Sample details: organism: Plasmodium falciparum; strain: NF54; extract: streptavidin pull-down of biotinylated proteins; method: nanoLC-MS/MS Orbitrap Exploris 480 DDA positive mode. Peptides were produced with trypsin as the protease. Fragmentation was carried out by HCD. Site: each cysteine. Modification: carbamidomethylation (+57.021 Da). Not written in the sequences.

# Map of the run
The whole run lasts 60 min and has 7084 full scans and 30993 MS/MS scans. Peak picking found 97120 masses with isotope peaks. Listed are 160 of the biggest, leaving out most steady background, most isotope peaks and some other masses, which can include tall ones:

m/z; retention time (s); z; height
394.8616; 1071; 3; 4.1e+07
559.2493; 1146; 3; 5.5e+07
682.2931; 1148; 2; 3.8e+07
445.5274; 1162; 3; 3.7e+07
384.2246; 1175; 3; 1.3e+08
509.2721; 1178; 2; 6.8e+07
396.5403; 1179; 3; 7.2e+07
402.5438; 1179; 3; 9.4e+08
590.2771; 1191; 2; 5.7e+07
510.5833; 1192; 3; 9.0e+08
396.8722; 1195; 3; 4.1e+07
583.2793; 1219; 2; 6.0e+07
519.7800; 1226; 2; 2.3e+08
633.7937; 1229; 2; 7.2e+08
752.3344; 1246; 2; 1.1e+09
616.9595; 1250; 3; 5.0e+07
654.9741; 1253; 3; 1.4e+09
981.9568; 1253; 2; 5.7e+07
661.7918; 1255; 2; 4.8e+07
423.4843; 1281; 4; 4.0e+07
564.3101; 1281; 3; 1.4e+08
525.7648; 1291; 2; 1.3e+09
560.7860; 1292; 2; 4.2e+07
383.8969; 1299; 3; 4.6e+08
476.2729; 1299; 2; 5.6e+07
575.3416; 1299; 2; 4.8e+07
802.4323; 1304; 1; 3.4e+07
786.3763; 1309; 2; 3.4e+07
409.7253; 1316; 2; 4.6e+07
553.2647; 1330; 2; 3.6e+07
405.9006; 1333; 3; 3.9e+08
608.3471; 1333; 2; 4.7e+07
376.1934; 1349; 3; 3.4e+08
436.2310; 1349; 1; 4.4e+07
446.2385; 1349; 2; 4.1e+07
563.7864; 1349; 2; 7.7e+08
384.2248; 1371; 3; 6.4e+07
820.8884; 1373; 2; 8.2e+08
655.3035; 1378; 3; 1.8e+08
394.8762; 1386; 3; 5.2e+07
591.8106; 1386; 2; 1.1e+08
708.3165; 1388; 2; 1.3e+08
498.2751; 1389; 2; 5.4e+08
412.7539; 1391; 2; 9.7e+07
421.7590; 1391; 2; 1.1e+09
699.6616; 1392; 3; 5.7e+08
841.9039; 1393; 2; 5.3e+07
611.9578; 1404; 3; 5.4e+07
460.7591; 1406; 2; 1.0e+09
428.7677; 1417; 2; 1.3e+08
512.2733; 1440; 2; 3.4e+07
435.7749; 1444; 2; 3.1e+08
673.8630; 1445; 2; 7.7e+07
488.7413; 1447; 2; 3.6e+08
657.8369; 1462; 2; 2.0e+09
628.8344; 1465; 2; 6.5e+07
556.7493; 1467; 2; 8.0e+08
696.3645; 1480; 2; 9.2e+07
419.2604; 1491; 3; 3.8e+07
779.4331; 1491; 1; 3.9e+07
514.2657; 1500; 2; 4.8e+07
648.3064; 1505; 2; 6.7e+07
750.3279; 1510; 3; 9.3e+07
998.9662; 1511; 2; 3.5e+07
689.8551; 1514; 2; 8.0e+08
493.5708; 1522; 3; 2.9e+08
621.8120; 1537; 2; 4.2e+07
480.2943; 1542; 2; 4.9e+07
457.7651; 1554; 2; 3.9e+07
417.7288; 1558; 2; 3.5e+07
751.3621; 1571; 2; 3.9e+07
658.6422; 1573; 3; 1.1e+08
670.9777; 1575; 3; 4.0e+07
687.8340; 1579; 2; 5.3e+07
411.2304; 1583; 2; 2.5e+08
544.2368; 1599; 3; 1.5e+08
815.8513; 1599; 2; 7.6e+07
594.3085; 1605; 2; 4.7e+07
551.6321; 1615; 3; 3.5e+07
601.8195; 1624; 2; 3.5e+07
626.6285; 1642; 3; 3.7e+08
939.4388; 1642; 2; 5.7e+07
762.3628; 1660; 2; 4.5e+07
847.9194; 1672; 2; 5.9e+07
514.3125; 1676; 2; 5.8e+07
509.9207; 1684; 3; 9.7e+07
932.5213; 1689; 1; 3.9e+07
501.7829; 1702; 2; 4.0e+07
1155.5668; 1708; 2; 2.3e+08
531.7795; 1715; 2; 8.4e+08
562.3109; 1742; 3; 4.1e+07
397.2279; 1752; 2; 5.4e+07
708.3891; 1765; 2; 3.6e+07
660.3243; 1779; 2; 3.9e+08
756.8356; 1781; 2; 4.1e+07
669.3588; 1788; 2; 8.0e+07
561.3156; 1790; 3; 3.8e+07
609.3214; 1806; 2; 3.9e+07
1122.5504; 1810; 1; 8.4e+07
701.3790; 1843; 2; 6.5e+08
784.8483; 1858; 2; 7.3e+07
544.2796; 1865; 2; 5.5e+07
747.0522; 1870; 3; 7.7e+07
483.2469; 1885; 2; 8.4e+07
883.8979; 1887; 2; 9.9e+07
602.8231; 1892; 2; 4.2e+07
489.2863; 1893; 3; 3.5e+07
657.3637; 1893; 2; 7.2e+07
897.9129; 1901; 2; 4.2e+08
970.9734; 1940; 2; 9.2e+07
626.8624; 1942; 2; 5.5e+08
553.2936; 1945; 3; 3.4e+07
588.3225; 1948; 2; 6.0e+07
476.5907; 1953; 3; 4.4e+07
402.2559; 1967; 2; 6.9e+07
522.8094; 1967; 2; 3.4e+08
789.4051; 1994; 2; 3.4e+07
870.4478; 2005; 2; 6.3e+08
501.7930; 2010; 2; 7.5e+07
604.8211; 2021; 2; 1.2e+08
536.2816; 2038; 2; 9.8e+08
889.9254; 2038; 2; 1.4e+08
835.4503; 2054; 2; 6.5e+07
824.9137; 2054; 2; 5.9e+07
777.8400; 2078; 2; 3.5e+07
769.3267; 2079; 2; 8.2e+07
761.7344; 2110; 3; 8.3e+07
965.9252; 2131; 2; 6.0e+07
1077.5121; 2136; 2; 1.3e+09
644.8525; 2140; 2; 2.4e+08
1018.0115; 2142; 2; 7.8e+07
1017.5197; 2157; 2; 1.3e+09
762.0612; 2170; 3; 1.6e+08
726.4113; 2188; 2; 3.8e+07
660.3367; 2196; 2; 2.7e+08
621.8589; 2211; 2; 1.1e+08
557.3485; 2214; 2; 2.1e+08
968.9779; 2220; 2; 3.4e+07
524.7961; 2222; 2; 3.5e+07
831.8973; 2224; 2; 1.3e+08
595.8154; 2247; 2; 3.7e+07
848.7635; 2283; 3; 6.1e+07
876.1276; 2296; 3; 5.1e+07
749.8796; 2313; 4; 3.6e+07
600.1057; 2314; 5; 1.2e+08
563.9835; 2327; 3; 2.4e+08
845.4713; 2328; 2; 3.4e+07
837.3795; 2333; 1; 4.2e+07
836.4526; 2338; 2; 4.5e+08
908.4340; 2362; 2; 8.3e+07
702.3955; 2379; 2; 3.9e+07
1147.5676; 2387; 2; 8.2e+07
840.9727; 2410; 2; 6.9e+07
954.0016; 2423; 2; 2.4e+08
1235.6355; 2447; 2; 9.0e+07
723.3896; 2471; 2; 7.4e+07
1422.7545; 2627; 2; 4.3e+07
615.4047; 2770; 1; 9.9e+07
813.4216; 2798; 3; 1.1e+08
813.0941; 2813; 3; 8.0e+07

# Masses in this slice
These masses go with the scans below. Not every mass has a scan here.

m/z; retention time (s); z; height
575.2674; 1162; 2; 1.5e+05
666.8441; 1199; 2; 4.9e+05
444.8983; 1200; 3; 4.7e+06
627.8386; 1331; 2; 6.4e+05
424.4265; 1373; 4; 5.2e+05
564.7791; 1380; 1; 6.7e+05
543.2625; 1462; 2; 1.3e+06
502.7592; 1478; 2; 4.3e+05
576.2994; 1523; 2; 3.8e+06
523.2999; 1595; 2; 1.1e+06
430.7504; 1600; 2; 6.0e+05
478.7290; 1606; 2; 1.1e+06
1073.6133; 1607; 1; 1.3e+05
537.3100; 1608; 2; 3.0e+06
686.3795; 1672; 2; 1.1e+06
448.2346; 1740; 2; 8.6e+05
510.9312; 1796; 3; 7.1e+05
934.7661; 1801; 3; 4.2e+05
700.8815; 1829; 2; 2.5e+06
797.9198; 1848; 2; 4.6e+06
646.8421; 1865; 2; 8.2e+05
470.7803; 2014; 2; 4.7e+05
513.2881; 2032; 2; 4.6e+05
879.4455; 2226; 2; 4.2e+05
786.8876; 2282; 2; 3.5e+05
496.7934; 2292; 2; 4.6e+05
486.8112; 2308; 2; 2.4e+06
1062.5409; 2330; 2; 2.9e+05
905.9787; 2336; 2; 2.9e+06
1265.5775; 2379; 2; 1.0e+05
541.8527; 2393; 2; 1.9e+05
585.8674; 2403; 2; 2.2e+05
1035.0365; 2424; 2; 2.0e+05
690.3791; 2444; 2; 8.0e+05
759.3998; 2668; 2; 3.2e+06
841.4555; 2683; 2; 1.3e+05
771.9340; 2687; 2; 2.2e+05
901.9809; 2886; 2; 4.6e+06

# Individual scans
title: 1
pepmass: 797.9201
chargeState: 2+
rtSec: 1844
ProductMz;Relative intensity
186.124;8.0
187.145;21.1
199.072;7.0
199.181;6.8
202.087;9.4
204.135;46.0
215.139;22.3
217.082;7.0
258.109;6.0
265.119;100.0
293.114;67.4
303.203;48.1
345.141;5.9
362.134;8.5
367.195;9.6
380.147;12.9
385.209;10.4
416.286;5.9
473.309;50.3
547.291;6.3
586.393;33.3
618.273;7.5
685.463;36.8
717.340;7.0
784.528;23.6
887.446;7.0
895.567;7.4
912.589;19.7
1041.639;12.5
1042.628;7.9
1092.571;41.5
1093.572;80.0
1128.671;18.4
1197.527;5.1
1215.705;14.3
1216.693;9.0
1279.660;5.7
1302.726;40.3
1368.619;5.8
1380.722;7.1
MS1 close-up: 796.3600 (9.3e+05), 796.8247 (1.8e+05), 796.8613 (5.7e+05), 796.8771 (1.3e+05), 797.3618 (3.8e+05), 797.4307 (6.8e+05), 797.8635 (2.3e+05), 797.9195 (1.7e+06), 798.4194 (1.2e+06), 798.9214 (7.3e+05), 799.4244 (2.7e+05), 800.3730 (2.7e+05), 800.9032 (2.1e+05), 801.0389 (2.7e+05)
Top hit: YESSSEQVVIGIVGK
Confidence in the match: firm
Fragment matches: 186.124: y2-H2O, 199.072: internal ES-H2O, 204.135: y2, 217.082: internal ES, 258.109: internal EQ, 265.119: a2, 293.114: b2, 303.203: y3, 345.141: internal SEQ, 362.134: b3-H2O, 380.147: b3, 416.286: y4, 473.309: y5, 586.393: y6, 685.463: y7, 784.528: y8, 895.567: y9-NH3, 912.589: y9, 1041.639: y10, 1128.671: y11, 1215.705: y12, 1302.726: y13

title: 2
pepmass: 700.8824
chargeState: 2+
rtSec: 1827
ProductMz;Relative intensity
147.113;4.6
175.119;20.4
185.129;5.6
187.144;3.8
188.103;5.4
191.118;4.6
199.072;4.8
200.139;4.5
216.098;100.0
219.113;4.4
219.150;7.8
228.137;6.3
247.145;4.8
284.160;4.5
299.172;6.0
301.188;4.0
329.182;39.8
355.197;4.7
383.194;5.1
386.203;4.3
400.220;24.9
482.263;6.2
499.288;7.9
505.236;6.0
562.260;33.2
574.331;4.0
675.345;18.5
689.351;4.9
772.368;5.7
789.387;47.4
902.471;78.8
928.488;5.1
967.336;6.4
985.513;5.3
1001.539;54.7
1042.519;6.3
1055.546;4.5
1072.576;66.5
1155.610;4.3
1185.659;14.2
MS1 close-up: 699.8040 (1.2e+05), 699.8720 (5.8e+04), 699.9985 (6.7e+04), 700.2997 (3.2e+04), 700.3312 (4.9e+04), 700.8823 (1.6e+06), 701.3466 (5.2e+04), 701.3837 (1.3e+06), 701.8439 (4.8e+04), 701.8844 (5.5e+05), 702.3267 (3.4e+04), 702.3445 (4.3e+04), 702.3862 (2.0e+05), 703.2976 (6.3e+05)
Top hit: TNIAVLNLGTNDR
Confidence in the match: firm
Fragment matches: 175.119: y1, 185.129: internal IA, 188.103: a2, 199.072: b2-NH3, 200.139: internal NI-CO, 216.098: b2, 228.137: internal NI, 299.172: internal NIA, 301.188: a3, 329.182: b3, 383.194: b4-NH3, 386.203: internal NLGT, 400.220: b4, 482.263: b5-NH3, 499.288: b5, 505.236: y4, 562.260: y5, 675.345: y6, 789.387: y7, 902.471: y8, 1001.539: y9, 1055.546: y10-NH3, 1072.576: y10, 1185.659: y11
Probably mixed in: FVLGGPAADAGLTGR (2+), giving 247.145: b2, 574.331: y6, 928.488: y10, 985.513: y11, 1155.610: y13

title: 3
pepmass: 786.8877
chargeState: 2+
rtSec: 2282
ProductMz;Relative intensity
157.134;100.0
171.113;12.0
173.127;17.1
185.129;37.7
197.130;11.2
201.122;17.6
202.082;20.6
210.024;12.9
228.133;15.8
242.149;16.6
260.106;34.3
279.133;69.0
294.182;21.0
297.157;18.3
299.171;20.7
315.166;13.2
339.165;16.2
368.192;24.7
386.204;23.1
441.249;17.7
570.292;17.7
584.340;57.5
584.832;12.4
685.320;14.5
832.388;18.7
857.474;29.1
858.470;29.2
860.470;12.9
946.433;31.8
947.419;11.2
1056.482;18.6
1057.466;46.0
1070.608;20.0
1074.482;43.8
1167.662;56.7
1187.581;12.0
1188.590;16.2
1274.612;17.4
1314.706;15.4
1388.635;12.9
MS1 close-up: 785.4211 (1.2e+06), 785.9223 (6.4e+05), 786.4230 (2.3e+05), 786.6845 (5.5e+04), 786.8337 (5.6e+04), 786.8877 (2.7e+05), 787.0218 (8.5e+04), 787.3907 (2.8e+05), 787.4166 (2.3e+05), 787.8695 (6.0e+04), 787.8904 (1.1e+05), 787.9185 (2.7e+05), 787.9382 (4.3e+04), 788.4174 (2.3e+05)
Top hit: AINSIQNFDEFFK
Confidence in the match: firm
Fragment matches: 157.134: a2, 173.127: internal SI-CO, 185.129: b2, 201.122: internal SI, 202.082: internal NS, 228.133: internal IN, 242.149: internal IQ, 294.182: y2, 297.157: internal INS-H2O, 299.171: b3, 315.166: internal INS, 368.192: b4-H2O, 386.204: b4, 441.249: y3, 570.292: y4, 685.320: y5, 832.388: y6, 946.433: y7, 1056.482: y8-H2O, 1057.466: y8-NH3, 1074.482: y8, 1187.581: y9, 1188.590: y9 isotope, 1274.612: y10, 1388.635: y11

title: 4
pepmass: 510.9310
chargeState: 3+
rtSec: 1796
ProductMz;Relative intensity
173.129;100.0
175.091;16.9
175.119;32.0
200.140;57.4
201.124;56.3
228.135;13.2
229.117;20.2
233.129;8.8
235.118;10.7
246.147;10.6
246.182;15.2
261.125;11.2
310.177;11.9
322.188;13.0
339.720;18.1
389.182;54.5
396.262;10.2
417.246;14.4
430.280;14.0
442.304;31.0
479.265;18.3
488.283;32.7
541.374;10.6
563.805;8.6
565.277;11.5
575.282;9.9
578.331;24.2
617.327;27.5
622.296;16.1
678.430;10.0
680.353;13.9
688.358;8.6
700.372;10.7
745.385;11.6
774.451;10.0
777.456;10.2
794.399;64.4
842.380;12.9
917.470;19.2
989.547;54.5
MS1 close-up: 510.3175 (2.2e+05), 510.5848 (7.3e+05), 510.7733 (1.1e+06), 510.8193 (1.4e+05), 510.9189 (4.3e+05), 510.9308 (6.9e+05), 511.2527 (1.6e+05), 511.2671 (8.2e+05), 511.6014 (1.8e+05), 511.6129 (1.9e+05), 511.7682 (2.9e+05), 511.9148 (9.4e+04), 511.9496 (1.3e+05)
Top hit: MATTHPDFSILAAR
Confidence in the match: good
Fragment matches: 175.091: a2, 175.119: y1, 430.280: y4, 563.805: y10^2, 700.372: y13^2, 777.456: y7, 989.547: y9

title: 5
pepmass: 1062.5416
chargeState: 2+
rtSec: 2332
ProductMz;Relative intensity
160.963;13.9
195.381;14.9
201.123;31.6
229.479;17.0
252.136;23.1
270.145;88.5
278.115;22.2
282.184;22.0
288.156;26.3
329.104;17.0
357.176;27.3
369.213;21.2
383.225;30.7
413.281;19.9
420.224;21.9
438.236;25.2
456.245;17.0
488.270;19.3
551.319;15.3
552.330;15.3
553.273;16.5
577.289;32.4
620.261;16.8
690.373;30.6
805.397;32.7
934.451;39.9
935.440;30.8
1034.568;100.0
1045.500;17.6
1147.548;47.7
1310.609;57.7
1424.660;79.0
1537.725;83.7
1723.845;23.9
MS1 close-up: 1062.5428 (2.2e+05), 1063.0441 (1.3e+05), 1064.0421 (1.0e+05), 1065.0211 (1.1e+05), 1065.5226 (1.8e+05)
Top hit: LSSLSVINYNVEDLSDDLK
Confidence in the match: firm
Fragment matches: 201.123: b2, 270.145: b3-H2O, 278.115: internal NY, 288.156: b3, 383.225: b4-H2O, 488.270: b5, 577.289: y5, 690.373: y6, 805.397: y7, 934.451: y8, 1147.548: y10, 1310.609: y11, 1424.660: y12, 1537.725: y13, 1723.845: y15

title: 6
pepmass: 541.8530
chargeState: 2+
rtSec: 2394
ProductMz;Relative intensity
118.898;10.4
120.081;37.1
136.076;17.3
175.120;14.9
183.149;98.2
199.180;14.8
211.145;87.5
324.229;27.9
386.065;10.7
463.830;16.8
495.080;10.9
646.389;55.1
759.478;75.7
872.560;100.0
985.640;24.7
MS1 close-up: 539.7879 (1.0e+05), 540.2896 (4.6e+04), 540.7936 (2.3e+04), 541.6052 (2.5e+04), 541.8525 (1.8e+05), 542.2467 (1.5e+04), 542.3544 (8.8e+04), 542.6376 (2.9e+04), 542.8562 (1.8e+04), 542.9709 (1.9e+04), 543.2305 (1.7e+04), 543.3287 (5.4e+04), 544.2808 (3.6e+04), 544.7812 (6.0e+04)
Top hit: PLLLSVLTAR
Confidence in the match: tentative
Other contenders: PILILKETR [tentative]
More than one peptide fits the precursor and some of the fragments.
Fragment matches (top candidate): 175.120: y1, 183.149: a2, 211.145: b2, 324.229: b3, 646.389: y6, 759.478: y7, 872.560: y8, 985.640: y9

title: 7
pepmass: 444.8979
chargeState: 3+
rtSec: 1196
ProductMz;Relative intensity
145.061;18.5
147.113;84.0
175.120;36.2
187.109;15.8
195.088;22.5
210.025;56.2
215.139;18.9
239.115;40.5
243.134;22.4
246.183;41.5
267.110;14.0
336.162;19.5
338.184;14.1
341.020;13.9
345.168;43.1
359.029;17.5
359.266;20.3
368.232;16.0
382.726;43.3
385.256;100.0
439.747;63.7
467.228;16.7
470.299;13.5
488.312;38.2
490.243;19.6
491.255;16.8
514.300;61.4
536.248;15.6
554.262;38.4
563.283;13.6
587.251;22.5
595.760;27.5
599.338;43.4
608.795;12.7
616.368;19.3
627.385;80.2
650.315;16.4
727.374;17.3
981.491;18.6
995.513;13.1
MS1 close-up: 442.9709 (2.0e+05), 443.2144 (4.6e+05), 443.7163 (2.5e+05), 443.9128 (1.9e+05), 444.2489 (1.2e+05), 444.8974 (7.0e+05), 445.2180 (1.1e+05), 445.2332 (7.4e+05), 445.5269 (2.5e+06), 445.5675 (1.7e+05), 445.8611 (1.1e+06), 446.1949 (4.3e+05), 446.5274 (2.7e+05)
Top hit: VTHESYQELVK
Confidence in the match: firm
Fragment matches: 147.113: y1, 246.183: y2, 338.184: b3, 359.266: y3, 467.228: b4, 470.299: y4-H2O, 488.312: y4, 536.248: b5-H2O, 554.262: b5, 599.338: y5-NH3, 608.795: y10-NH3^2, 616.368: y5, 995.513: y8

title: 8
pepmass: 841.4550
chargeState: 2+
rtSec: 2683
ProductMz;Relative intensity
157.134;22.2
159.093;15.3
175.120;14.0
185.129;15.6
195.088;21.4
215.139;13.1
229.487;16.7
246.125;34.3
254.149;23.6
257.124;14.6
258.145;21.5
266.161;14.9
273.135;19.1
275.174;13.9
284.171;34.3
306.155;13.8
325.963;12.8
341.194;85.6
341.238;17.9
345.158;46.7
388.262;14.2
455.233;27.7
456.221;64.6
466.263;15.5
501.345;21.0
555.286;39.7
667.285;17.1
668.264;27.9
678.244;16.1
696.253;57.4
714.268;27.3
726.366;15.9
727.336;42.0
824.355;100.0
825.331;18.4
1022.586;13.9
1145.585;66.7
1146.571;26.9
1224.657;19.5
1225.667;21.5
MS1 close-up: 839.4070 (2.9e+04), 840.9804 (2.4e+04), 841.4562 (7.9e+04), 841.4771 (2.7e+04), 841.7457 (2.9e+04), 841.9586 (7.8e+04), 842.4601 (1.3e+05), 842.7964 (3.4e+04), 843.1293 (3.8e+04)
Top hit: ALCISDFNFLLIQK
Confidence in the match: firm
Fragment matches: 157.134: a2, 185.129: b2, 258.145: y2-NH3, 275.174: y2, 345.158: b3, 388.262: y3, 501.345: y4, 1022.586: y8, 1224.657: y10, 1225.667: y10 isotope

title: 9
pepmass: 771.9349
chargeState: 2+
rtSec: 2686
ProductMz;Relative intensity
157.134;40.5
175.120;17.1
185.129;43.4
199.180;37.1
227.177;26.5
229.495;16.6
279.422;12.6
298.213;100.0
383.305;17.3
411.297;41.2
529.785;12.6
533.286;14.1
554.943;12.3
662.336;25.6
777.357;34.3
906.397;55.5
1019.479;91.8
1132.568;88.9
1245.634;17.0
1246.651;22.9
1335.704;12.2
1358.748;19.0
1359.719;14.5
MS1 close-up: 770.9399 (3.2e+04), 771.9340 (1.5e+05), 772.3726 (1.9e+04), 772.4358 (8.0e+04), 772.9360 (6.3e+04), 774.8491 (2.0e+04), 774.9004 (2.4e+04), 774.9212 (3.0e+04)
Top hit: AILIIIEDELMNR
Confidence in the match: firm
Fragment matches: 157.134: a2, 175.120: y1, 185.129: b2, 199.180: internal IL-CO, 227.177: internal IL, 298.213: b3, 383.305: a4, 411.297: b4, 533.286: y4, 662.336: y5, 777.357: y6, 906.397: y7, 1019.479: y8, 1132.568: y9, 1245.634: y10, 1358.748: y11

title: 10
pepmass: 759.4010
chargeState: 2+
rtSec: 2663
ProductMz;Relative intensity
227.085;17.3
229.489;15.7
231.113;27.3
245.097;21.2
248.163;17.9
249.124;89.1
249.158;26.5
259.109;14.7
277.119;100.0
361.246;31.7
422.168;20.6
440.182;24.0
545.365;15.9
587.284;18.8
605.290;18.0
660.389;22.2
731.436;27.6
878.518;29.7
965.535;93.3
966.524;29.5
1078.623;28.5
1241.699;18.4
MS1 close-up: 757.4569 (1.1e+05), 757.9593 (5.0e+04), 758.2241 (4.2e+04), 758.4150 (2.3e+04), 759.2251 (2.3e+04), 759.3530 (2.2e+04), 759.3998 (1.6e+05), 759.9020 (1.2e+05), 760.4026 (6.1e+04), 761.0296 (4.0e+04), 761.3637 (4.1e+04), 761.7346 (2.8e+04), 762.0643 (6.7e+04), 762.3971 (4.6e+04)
Top hit: EFYLSFADALLTK
Confidence in the match: firm
Fragment matches: 248.163: y2, 249.124: a2, 259.109: b2-H2O, 277.119: b2, 361.246: y3, 422.168: b3-H2O, 440.182: b3, 545.365: y5, 660.389: y6, 731.436: y7, 878.518: y8, 965.535: y9, 1078.623: y10, 1241.699: y11

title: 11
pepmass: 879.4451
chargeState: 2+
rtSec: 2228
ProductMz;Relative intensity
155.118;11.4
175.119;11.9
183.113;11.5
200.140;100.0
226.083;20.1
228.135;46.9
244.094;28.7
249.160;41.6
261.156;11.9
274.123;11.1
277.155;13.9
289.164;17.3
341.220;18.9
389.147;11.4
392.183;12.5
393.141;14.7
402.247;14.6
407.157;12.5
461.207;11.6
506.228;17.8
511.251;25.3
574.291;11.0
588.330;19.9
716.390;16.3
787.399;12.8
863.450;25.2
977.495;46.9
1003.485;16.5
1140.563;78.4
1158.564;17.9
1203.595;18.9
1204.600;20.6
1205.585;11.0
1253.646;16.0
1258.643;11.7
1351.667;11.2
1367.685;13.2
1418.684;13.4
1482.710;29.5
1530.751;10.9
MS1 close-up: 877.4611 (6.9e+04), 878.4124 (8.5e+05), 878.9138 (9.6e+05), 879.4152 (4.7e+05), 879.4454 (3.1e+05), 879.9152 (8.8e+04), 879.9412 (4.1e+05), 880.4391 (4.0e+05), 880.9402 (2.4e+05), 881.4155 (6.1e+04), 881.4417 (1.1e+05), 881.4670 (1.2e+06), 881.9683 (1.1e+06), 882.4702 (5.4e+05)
Top hit: NILCVEELYISYNK
Confidence in the match: good
Fragment matches: 200.140: a2, 228.135: b2, 261.156: y2, 341.220: b3, 389.147: internal CVE, 511.251: y4, 787.399: y6, 1140.563: y9-H2O, 1158.564: y9, 1530.751: y12

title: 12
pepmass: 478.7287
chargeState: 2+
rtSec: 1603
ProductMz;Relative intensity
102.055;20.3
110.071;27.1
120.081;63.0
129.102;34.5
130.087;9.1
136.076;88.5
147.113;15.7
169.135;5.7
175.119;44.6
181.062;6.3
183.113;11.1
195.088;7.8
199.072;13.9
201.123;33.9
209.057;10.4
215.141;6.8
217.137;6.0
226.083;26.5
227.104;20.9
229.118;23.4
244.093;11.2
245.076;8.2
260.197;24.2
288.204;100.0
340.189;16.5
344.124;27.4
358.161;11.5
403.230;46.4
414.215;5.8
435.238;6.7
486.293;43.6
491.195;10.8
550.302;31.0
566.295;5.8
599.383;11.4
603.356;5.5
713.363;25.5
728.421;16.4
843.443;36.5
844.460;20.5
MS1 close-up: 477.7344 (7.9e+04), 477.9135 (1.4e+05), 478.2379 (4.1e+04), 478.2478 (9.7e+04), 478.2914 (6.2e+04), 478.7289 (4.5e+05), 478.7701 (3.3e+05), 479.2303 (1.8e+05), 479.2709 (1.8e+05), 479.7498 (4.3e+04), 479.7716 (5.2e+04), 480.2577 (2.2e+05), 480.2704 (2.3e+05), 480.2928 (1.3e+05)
Top hit: ENYFDIR
Confidence in the match: firm
Fragment matches: 102.055: a1, 120.081: F immonium, 136.076: Y immonium, 175.119: y1, 226.083: b2-H2O, 244.093: b2, 288.204: y2, 403.230: y3, 550.302: y4, 713.363: y5
Probably mixed in: IDELPEIK (2+), giving 147.113: y1, 229.118: b2, 260.197: y2, 358.161: b3, 486.293: y4, 728.421: y6, 843.443: y7

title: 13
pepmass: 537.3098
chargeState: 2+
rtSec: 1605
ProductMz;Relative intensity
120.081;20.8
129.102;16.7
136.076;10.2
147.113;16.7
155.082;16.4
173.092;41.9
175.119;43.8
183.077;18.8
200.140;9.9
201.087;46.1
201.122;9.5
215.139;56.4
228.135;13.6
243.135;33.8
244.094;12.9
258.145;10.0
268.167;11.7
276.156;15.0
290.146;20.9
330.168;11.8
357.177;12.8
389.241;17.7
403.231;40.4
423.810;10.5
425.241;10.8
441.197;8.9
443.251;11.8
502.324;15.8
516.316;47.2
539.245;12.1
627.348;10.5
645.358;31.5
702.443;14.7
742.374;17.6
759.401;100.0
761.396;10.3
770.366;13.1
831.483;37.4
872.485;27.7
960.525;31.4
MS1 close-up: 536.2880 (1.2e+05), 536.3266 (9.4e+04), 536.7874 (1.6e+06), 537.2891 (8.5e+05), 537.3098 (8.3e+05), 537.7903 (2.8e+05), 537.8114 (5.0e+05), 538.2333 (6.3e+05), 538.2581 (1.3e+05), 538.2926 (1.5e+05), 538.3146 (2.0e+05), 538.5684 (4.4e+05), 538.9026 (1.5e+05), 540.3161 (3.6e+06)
Top hit: IEESILIEK
Confidence in the match: firm
Fragment matches: 129.102: y1-H2O, 147.113: y1, 215.139: a2, 243.135: b2, 258.145: y2-H2O, 276.156: y2, 330.168: internal ESI, 389.241: y3, 441.197: b4-H2O, 443.251: internal ESIL, 502.324: y4, 702.443: y6, 831.483: y7, 960.525: y8
Probably mixed in: EAINELIDR (2+), giving 175.119: y1, 201.087: b2, 290.146: y2, 403.231: y3, 516.316: y4, 645.358: y5, 759.401: y6, 872.485: y7

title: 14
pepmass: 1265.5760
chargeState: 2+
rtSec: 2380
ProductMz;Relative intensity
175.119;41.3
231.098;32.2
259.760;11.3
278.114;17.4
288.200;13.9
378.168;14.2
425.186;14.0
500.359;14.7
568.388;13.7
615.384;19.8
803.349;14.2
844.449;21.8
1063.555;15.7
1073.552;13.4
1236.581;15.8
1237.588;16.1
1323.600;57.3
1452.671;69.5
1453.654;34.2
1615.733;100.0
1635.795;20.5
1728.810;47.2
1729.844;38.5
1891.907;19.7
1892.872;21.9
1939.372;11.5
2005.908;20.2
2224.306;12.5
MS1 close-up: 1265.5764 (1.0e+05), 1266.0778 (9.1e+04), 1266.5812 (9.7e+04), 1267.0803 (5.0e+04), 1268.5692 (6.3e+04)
Top hit: TEFFNYIYESYNDNDDVIIR
Confidence in the match: firm
Fragment matches: 175.119: y1, 231.098: b2, 278.114: internal NY, 288.200: y2, 378.168: b3, 425.186: internal FNY, 500.359: y4, 615.384: y5, 844.449: y7, 1236.581: y10, 1237.588: y10 isotope, 1323.600: y11, 1452.671: y12, 1615.733: y13, 1728.810: y14, 1891.907: y15, 2005.908: y16

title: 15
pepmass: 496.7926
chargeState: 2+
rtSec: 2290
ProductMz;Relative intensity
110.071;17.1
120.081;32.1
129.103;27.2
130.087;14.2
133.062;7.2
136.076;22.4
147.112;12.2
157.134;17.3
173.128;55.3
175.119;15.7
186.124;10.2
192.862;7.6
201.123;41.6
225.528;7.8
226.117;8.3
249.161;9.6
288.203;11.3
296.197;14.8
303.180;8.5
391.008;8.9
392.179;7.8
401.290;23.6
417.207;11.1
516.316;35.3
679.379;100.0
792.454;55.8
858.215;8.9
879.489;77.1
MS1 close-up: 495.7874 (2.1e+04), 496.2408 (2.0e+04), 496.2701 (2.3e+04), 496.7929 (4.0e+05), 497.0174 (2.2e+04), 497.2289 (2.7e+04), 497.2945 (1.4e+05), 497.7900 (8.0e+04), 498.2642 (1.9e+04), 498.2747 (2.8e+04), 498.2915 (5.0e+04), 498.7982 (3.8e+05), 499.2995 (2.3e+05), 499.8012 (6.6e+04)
Top hit: LSIYDIIR
Confidence in the match: firm
Fragment matches: 136.076: Y immonium, 173.128: a2, 175.119: y1, 201.123: b2, 288.203: y2, 296.197: b3-H2O, 392.179: internal IYD, 401.290: y3, 516.316: y4, 679.379: y5, 792.454: y6, 879.489: y7

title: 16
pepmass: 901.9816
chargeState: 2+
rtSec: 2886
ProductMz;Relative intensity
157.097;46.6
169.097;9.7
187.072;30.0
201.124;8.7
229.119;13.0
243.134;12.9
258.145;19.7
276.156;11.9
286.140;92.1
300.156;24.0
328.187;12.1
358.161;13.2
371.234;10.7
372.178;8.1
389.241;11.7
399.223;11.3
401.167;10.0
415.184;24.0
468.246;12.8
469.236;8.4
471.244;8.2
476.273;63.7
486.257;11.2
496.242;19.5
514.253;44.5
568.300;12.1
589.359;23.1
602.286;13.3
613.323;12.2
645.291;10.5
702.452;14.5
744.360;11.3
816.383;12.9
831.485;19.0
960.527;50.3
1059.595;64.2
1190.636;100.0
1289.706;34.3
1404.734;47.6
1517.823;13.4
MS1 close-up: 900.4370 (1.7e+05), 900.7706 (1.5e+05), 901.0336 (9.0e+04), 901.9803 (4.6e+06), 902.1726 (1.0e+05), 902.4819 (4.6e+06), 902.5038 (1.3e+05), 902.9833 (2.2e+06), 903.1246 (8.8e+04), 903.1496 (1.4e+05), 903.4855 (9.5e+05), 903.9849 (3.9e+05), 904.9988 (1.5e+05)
Top hit: VGELDVMVEELISLEK
Confidence in the match: firm
Fragment matches: 157.097: b2, 187.072: internal GE, 201.124: internal IS, 229.119: internal LD, 243.134: internal EL, 258.145: a3, 276.156: y2, 286.140: b3, 300.156: internal GEL, 328.187: internal LDV, 358.161: internal ELD, 372.178: internal EEL, 389.241: y3, 399.223: b4, 415.184: internal GELD, 471.244: internal VEEL, 476.273: y4, 486.257: a5, 496.242: b5-H2O, 514.253: b5, 589.359: y5, 613.323: b6, 744.360: b7, 831.485: y7, 960.527: y8, 1059.595: y9, 1190.636: y10, 1289.706: y11, 1404.734: y12, 1517.823: y13

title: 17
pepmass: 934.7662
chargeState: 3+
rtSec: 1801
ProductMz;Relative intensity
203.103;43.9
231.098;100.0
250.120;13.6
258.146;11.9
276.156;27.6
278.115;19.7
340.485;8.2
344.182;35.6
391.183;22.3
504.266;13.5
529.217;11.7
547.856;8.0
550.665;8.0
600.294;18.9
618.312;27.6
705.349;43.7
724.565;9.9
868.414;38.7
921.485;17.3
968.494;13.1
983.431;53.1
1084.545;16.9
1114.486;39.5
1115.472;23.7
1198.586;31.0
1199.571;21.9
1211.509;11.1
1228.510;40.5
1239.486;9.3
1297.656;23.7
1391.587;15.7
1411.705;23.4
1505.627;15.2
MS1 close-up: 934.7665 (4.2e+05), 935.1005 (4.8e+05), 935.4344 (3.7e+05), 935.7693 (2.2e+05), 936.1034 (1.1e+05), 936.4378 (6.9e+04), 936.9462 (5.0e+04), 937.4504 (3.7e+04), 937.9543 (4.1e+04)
Top hit: TEILNVHNYNVNYNMDYSNIDEK
Confidence in the match: firm
Fragment matches: 203.103: a2, 231.098: b2, 250.120: internal NY-CO, 258.146: y2-H2O, 276.156: y2, 278.115: internal NY, 344.182: b3, 391.183: y3, 504.266: y4, 529.217: internal HNYN, 600.294: y5-H2O, 618.312: y5, 705.349: y6, 868.414: y7, 921.485: b8, 983.431: y8, 1084.545: b9, 1114.486: y9, 1198.586: b10, 1211.509: y10-NH3, 1228.510: y10, 1297.656: b11, 1391.587: y11, 1411.705: b12, 1505.627: y12

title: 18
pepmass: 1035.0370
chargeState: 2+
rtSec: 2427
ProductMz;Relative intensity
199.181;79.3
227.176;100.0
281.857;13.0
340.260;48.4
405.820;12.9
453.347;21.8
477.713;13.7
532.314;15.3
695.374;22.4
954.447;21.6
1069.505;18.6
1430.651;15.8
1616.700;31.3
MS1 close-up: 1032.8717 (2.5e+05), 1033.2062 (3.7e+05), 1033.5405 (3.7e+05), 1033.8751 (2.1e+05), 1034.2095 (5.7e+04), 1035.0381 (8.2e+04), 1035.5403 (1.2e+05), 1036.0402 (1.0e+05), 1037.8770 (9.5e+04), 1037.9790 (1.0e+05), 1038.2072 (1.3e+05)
Top hit: IIIIADDFVDMQYGTGAVK
Confidence in the match: good
Fragment matches: 199.181: a2, 227.176: b2, 340.260: b3, 453.347: b4, 532.314: y6, 695.374: y7, 1069.505: y10, 1430.651: y13, 1616.700: y15

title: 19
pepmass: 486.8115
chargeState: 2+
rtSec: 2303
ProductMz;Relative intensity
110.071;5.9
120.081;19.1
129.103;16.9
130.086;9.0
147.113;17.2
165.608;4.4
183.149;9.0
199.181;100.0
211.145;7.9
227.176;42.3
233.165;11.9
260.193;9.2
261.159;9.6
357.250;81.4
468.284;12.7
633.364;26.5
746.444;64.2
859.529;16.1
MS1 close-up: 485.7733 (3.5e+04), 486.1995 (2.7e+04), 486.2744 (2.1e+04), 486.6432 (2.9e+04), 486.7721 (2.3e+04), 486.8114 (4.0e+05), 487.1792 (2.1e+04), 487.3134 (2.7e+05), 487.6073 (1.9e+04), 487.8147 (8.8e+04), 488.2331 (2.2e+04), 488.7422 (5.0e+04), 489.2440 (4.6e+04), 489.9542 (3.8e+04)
Top hit: LLLFEPLK
Confidence in the match: firm
Fragment matches: 120.081: F immonium, 129.103: y1-H2O, 130.086: y1-NH3, 147.113: y1, 183.149: internal PL-CO, 199.181: a2, 211.145: internal PL, 227.176: b2, 233.165: internal LF-CO, 261.159: internal LF, 357.250: y3, 468.284: y4-H2O, 633.364: y5, 746.444: y6, 859.529: y7

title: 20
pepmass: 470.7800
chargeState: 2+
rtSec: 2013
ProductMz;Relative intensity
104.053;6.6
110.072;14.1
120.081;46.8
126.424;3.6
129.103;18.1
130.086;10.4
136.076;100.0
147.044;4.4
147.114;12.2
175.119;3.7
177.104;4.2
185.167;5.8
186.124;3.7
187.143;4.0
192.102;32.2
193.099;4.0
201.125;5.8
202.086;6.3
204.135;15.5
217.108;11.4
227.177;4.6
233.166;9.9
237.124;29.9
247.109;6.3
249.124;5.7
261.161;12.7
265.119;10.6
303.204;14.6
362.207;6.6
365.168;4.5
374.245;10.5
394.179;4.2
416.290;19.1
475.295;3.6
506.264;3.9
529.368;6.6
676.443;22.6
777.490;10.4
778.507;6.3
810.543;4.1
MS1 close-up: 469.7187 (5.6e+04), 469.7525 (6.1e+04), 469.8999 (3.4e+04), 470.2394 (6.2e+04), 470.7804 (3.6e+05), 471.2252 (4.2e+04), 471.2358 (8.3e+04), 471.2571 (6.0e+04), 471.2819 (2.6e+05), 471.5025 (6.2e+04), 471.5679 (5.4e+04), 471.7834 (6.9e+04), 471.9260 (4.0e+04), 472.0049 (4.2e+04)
Top hit: YTFLLVGK
Confidence in the match: firm
Fragment matches: 120.081: F immonium, 129.103: y1-H2O, 130.086: y1-NH3, 136.076: Y immonium, 147.114: y1, 186.124: y2-H2O, 204.135: y2, 227.177: internal LL, 233.166: internal FL-CO, 237.124: a2, 247.109: b2-H2O, 249.124: internal TF, 261.161: internal FL, 265.119: b2, 303.204: y3, 362.207: internal TFL, 374.245: internal FLL, 394.179: b3-H2O, 416.290: y4, 475.295: internal TFLL, 529.368: y5, 676.443: y6, 777.490: y7

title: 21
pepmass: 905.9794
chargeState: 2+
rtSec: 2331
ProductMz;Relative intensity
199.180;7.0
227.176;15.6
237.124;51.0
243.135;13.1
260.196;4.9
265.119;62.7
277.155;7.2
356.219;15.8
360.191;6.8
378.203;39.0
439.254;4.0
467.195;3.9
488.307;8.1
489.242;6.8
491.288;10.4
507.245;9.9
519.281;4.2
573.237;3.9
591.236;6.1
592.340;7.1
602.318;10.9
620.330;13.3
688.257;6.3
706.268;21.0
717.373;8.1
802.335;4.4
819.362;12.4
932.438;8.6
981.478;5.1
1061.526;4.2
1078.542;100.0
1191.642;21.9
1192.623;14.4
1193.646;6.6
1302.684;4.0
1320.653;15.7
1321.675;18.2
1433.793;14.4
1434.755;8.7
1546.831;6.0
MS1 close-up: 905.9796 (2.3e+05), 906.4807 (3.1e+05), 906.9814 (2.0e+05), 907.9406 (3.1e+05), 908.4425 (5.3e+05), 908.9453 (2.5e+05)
Top hit: TYILELPTYNDDIIK
Confidence in the match: firm
Fragment matches: 199.180: internal IL-CO, 227.176: internal IL, 237.124: a2, 243.135: internal LE, 260.196: y2, 265.119: b2, 277.155: internal YI, 356.219: internal ILE, 360.191: b3-H2O, 378.203: b3, 488.307: y4, 491.288: b4, 519.281: internal YILE, 602.318: b5-H2O, 620.330: b5, 706.268: internal PTYNDD, 717.373: y6, 981.478: y8, 1061.526: y9-NH3, 1078.542: y9, 1191.642: y10, 1320.653: y11, 1546.831: y13

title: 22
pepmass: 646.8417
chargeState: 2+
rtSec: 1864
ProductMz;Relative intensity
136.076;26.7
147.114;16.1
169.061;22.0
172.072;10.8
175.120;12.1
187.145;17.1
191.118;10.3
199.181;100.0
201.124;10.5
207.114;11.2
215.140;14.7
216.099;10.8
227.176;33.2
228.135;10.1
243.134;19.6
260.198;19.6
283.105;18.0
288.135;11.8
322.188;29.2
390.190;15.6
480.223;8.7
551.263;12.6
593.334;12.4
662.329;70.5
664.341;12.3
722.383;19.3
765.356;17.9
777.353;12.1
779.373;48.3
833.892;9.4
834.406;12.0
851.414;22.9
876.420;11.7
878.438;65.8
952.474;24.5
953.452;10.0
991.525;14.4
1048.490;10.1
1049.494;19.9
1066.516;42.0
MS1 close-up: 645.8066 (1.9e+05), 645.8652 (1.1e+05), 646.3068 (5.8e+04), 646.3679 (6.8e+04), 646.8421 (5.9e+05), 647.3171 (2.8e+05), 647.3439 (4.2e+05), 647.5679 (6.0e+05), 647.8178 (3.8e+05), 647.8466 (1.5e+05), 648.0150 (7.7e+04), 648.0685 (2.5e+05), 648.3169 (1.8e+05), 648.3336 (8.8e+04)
Top hit: IINTFHFLCK
Confidence in the match: tentative
Fragment matches: 147.114: y1, 199.181: a2, 227.176: b2, 834.406: y6-NH3, 952.474: y7, 1049.494: y8-NH3, 1066.516: y8

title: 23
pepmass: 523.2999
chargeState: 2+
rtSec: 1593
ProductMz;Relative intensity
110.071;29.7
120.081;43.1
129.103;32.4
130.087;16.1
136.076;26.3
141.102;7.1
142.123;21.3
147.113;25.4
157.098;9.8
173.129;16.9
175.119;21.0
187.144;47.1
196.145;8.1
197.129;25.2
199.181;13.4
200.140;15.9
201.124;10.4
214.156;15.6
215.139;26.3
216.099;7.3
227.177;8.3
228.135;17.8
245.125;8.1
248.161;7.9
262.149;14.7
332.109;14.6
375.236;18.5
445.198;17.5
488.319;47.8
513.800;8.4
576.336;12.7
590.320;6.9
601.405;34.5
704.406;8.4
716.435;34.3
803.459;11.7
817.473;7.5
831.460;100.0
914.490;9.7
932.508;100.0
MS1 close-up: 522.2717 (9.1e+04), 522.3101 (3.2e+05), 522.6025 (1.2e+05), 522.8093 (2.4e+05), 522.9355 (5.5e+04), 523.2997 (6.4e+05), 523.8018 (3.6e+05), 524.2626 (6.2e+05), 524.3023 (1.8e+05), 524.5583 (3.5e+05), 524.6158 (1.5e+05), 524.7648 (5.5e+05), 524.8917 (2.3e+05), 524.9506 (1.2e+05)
Top hit: ITDDIIISR
Confidence in the match: firm
Fragment matches: 173.129: internal IS-CO, 175.119: y1, 187.144: a2, 197.129: b2-H2O, 199.181: internal II-CO, 201.124: internal IS, 215.139: b2, 227.177: internal II, 245.125: y2-NH3, 262.149: y2, 332.109: internal TDD, 375.236: y3, 445.198: b4, 488.319: y4, 601.405: y5, 716.435: y6, 831.460: y7, 914.490: y8-H2O, 932.508: y8

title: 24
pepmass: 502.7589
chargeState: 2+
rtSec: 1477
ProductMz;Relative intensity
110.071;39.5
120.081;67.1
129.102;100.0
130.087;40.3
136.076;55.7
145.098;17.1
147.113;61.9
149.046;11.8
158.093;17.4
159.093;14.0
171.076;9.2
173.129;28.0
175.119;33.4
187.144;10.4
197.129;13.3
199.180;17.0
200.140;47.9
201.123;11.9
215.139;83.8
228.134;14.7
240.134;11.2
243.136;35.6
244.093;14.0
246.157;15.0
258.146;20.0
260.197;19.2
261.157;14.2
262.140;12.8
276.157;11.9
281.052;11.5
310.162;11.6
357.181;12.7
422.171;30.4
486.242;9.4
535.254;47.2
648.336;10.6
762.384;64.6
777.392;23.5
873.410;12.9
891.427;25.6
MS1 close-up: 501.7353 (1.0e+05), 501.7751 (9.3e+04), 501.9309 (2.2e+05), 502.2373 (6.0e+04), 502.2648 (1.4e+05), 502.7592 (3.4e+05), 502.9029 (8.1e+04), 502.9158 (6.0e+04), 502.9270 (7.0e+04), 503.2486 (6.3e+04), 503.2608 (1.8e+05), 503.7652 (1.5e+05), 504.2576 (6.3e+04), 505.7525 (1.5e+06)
Top hit: LENILCDK
Confidence in the match: firm
Fragment matches: 129.102: y1-H2O, 130.087: y1-NH3, 147.113: y1, 215.139: a2, 243.136: b2, 262.140: y2, 357.181: b3, 422.171: y3, 535.254: y4, 648.336: y5, 762.384: y6, 873.410: y7-H2O, 891.427: y7

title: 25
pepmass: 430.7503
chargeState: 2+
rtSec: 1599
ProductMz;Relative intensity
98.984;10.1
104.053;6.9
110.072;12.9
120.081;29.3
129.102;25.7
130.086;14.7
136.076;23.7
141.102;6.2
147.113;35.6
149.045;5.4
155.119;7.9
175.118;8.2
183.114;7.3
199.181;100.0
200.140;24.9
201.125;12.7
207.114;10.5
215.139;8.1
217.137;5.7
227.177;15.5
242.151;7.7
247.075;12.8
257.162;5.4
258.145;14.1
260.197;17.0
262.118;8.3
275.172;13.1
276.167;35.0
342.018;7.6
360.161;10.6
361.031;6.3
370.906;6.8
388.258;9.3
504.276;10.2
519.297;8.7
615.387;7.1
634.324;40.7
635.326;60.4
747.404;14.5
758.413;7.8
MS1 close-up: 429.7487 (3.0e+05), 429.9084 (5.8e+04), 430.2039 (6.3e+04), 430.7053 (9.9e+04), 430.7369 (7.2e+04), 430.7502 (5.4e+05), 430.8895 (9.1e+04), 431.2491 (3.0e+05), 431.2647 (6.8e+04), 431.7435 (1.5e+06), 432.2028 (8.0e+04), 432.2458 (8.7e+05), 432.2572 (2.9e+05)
Top hit: LIDMLQK
Confidence in the match: firm
Fragment matches: 104.053: M immonium, 129.102: y1-H2O, 130.086: y1-NH3, 147.113: y1, 199.181: a2, 227.177: b2, 242.151: internal LQ, 247.075: internal DM, 257.162: y2-H2O, 258.145: y2-NH3, 275.172: y2, 360.161: internal IDM, 388.258: y3, 519.297: y4, 634.324: y5, 747.404: y6

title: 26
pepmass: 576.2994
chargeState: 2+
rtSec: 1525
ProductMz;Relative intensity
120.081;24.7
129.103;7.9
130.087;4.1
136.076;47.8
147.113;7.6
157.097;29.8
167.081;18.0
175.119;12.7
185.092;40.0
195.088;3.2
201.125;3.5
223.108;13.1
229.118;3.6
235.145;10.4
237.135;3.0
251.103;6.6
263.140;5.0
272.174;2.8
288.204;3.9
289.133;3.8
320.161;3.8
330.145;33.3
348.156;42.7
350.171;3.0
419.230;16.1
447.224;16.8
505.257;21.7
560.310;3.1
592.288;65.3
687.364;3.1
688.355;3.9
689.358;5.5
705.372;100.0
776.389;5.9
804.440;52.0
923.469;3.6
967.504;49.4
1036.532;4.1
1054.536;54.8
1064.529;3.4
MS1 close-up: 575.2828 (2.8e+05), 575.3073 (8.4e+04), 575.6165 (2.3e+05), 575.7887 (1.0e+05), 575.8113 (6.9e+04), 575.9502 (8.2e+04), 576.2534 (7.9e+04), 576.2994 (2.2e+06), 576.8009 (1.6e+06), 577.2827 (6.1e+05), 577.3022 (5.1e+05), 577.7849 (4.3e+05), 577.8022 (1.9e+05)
Top hit: PSYVLSGAAMR
Confidence in the match: firm
Fragment matches: 136.076: Y immonium, 157.097: a2, 167.081: b2-H2O, 175.119: y1, 185.092: b2, 201.125: internal LS, 223.108: internal SY-CO, 235.145: internal YV-CO, 251.103: internal SY, 263.140: internal YV, 289.133: y2-NH3, 320.161: a3, 330.145: b3-H2O, 348.156: b3, 350.171: internal SYV, 419.230: a4, 447.224: b4, 505.257: y5, 560.310: b5, 592.288: y6, 687.364: y7-H2O, 705.372: y7, 804.440: y8, 967.504: y9, 1036.532: y10-H2O, 1054.536: y10

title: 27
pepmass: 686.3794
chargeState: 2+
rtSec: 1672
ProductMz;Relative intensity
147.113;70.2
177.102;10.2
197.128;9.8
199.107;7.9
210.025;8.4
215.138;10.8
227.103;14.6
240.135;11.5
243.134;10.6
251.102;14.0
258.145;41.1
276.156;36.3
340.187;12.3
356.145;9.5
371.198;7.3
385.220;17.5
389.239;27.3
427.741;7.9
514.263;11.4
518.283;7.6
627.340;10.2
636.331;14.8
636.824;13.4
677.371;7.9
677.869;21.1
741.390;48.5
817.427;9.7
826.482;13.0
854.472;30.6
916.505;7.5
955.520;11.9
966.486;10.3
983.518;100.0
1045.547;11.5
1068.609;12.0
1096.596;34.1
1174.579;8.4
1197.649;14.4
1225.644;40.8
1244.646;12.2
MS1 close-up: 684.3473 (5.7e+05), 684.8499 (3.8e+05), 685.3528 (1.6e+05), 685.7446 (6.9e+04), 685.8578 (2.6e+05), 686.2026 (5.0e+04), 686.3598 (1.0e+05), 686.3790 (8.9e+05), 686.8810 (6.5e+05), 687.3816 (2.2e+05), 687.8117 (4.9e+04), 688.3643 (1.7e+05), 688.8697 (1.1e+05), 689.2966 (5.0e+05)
Top hit: RIDELNLELEK
Confidence in the match: firm
Fragment matches: 147.113: y1, 215.138: internal EL-CO, 243.134: internal EL, 258.145: y2-H2O, 276.156: y2, 371.198: b6^2, 385.220: b3, 389.239: y3, 427.741: b7^2, 514.263: b4, 518.283: y4, 677.371: precursor-H2O^2, 677.869: precursor-NH3^2, 741.390: b6, 826.482: a7, 854.472: b7, 955.520: a8, 966.486: b8-NH3, 983.518: b8, 1068.609: a9, 1096.596: b9, 1197.649: y10-H2O, 1225.644: b10

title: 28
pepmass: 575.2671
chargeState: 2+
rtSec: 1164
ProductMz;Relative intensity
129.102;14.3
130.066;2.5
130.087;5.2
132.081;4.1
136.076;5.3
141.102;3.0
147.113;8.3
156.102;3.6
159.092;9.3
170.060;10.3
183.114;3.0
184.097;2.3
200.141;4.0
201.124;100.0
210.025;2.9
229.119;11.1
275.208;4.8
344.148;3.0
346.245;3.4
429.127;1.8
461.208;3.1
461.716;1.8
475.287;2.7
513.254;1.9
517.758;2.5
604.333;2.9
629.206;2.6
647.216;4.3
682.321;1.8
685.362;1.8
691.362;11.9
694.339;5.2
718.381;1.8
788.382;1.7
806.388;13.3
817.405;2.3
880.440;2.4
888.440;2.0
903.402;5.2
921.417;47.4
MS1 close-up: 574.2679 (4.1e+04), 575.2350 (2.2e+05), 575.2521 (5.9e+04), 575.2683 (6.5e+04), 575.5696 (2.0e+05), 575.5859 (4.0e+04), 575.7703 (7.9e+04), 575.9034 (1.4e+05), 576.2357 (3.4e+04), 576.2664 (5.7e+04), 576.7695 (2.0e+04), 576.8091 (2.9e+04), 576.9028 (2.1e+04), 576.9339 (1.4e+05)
Top hit: DIDDSEEAKK
Confidence in the match: firm
Fragment matches: 129.102: y1-H2O, 130.087: y1-NH3, 147.113: y1, 200.141: internal AK, 201.124: a2, 229.119: b2, 275.208: y2, 344.148: b3, 346.245: y3, 461.208: y8^2, 475.287: y4, 517.758: y9^2, 604.333: y5, 691.362: y6, 788.382: y7-H2O, 806.388: y7, 903.402: y8-H2O, 921.417: y8

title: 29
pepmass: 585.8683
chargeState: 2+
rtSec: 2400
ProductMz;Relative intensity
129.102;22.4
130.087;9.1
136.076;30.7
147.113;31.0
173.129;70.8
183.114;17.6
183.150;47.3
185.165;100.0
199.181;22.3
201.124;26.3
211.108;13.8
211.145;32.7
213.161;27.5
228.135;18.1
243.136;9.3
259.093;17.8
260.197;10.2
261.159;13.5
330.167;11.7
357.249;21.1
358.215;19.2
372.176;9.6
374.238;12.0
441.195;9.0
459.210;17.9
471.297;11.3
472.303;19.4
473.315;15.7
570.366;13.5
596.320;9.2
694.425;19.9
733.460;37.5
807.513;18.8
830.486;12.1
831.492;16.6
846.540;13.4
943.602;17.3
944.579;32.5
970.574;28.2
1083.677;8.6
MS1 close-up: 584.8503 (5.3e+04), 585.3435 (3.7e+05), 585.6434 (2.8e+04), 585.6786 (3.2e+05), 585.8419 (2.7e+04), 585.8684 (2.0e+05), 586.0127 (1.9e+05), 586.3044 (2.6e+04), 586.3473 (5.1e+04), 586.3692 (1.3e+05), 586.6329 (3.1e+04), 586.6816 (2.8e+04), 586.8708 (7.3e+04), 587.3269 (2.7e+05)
Top hit: LNPLFIVINK
Confidence in the match: firm
Fragment matches: 129.102: y1-H2O, 130.087: y1-NH3, 147.113: y1, 211.108: b2-NH3, 228.135: b2, 261.159: y2, 358.215: internal PLF, 374.238: y3, 471.297: internal PLFI, 472.303: y8^2, 473.315: y4, 570.366: internal PLFIV, 733.460: y6, 846.540: y7, 943.602: y8
Probably mixed in: IVSIEEIYLHSLPIK (3+), giving 213.161: b2, 260.197: y2, 357.249: y3, 694.425: y6, 807.513: y7, 970.574: y8

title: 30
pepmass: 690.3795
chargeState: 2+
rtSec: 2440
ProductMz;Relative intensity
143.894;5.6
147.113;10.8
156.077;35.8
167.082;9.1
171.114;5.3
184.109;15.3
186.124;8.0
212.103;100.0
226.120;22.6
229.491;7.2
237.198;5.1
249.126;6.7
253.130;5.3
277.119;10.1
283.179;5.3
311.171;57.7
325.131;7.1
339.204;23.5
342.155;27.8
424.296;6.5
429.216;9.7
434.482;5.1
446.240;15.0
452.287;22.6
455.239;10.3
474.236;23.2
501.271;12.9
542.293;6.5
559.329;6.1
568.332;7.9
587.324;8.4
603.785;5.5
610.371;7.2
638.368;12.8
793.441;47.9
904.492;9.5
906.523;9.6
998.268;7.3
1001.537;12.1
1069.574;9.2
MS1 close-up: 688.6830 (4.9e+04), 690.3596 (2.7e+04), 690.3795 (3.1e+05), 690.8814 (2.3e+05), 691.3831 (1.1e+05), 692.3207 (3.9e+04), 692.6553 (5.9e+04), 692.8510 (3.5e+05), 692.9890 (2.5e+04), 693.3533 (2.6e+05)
Top hit: PNVYLPQILWH
Confidence in the match: firm
Fragment matches: 156.077: y1, 184.109: a2, 212.103: b2, 226.120: internal PQ, 283.179: a3, 311.171: b3, 339.204: internal LPQ, 342.155: y2, 446.240: a4, 452.287: internal LPQI, 455.239: y3, 474.236: b4, 559.329: a5, 568.332: y4, 587.324: b5, 638.368: internal PQILW, 793.441: y6, 906.523: y7, 1069.574: y8

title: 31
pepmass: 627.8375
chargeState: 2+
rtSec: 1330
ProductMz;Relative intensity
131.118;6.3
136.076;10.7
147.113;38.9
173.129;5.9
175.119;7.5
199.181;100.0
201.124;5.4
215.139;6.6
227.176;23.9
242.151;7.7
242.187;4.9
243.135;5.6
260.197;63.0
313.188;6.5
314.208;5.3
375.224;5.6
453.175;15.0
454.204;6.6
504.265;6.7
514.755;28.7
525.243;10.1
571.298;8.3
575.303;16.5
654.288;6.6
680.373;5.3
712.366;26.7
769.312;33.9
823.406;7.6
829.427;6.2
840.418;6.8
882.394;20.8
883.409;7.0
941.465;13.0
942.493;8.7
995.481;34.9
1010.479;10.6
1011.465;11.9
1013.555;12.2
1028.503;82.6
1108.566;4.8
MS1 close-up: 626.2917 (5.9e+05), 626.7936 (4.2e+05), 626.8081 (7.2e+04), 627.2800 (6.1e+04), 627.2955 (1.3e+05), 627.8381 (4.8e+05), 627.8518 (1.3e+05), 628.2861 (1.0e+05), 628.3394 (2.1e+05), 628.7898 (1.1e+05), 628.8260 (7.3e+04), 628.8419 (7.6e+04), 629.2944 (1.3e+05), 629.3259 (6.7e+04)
Top hit: LISTQHAEDIK
Confidence in the match: firm
Fragment matches: 147.113: y1, 173.129: internal IS-CO, 199.181: a2, 201.124: internal IS, 227.176: b2, 242.187: y2-H2O, 260.197: y2, 314.208: b3, 375.224: y3, 453.175: internal HAED, 454.204: internal STQH, 504.265: y4, 514.755: y9^2, 571.298: y10^2, 575.303: y5, 680.373: b6, 712.366: y6, 840.418: y7, 941.465: y8, 995.481: b9, 1028.503: y9, 1108.566: b10

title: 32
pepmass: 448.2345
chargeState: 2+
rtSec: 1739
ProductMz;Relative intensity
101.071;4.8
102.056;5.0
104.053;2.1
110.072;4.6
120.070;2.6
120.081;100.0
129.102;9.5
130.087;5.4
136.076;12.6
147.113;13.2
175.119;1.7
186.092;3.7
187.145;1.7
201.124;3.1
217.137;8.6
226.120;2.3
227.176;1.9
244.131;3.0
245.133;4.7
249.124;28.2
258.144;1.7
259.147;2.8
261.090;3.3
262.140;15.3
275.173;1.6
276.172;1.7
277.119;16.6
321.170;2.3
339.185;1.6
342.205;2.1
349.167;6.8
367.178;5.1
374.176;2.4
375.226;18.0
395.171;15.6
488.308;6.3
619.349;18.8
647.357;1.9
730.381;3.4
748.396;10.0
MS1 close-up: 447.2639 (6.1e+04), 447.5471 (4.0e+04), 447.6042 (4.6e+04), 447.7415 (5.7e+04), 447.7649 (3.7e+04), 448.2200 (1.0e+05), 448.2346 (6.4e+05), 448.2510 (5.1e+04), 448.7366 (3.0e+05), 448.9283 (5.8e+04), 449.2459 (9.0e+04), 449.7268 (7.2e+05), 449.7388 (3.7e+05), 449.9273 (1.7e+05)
Top hit: FEMILDK
Confidence in the match: firm
Fragment matches: 102.056: E immonium, 104.053: M immonium, 120.081: F immonium, 129.102: y1-H2O, 130.087: y1-NH3, 147.113: y1, 217.137: internal MI-CO, 227.176: internal IL, 244.131: y2-H2O, 245.133: internal MI, 249.124: a2, 261.090: internal EM, 262.140: y2, 277.119: b2, 342.205: internal ILD, 374.176: internal EMI, 375.226: y3, 488.308: y4, 619.349: y5, 730.381: y6-H2O, 748.396: y6

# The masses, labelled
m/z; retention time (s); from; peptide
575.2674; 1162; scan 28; DIDDSEEAKK
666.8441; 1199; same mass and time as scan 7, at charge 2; VTHESYQELVK
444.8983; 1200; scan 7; VTHESYQELVK
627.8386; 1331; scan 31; LISTQHAEDIK
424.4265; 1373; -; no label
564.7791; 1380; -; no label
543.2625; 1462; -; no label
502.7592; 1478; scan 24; LENILCDK
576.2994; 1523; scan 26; PSYVLSGAAMR
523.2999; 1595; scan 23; ITDDIIISR
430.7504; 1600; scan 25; LIDMLQK
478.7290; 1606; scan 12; ENYFDIR
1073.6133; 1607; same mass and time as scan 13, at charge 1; IEESILIEK
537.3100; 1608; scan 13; IEESILIEK
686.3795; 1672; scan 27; RIDELNLELEK
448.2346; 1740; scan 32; FEMILDK
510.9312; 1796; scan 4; MATTHPDFSILAAR
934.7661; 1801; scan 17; TEILNVHNYNVNYNMDYSNIDEK
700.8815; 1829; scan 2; TNIAVLNLGTNDR
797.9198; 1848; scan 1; YESSSEQVVIGIVGK
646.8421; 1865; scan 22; IINTFHFLCK (uncertain)
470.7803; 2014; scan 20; YTFLLVGK
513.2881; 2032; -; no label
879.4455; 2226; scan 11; NILCVEELYISYNK
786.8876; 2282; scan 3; AINSIQNFDEFFK
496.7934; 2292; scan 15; LSIYDIIR
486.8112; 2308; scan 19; LLLFEPLK
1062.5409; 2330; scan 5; LSSLSVINYNVEDLSDDLK
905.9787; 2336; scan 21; TYILELPTYNDDIIK
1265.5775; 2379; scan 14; TEFFNYIYESYNDNDDVIIR
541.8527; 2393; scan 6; PLLLSVLTAR (uncertain)
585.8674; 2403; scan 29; LNPLFIVINK
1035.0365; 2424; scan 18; IIIIADDFVDMQYGTGAVK
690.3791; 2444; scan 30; PNVYLPQILWH
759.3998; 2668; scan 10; EFYLSFADALLTK
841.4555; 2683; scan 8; ALCISDFNFLLIQK
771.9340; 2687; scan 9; AILIIIEDELMNR
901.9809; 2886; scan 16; VGELDVMVEELISLEK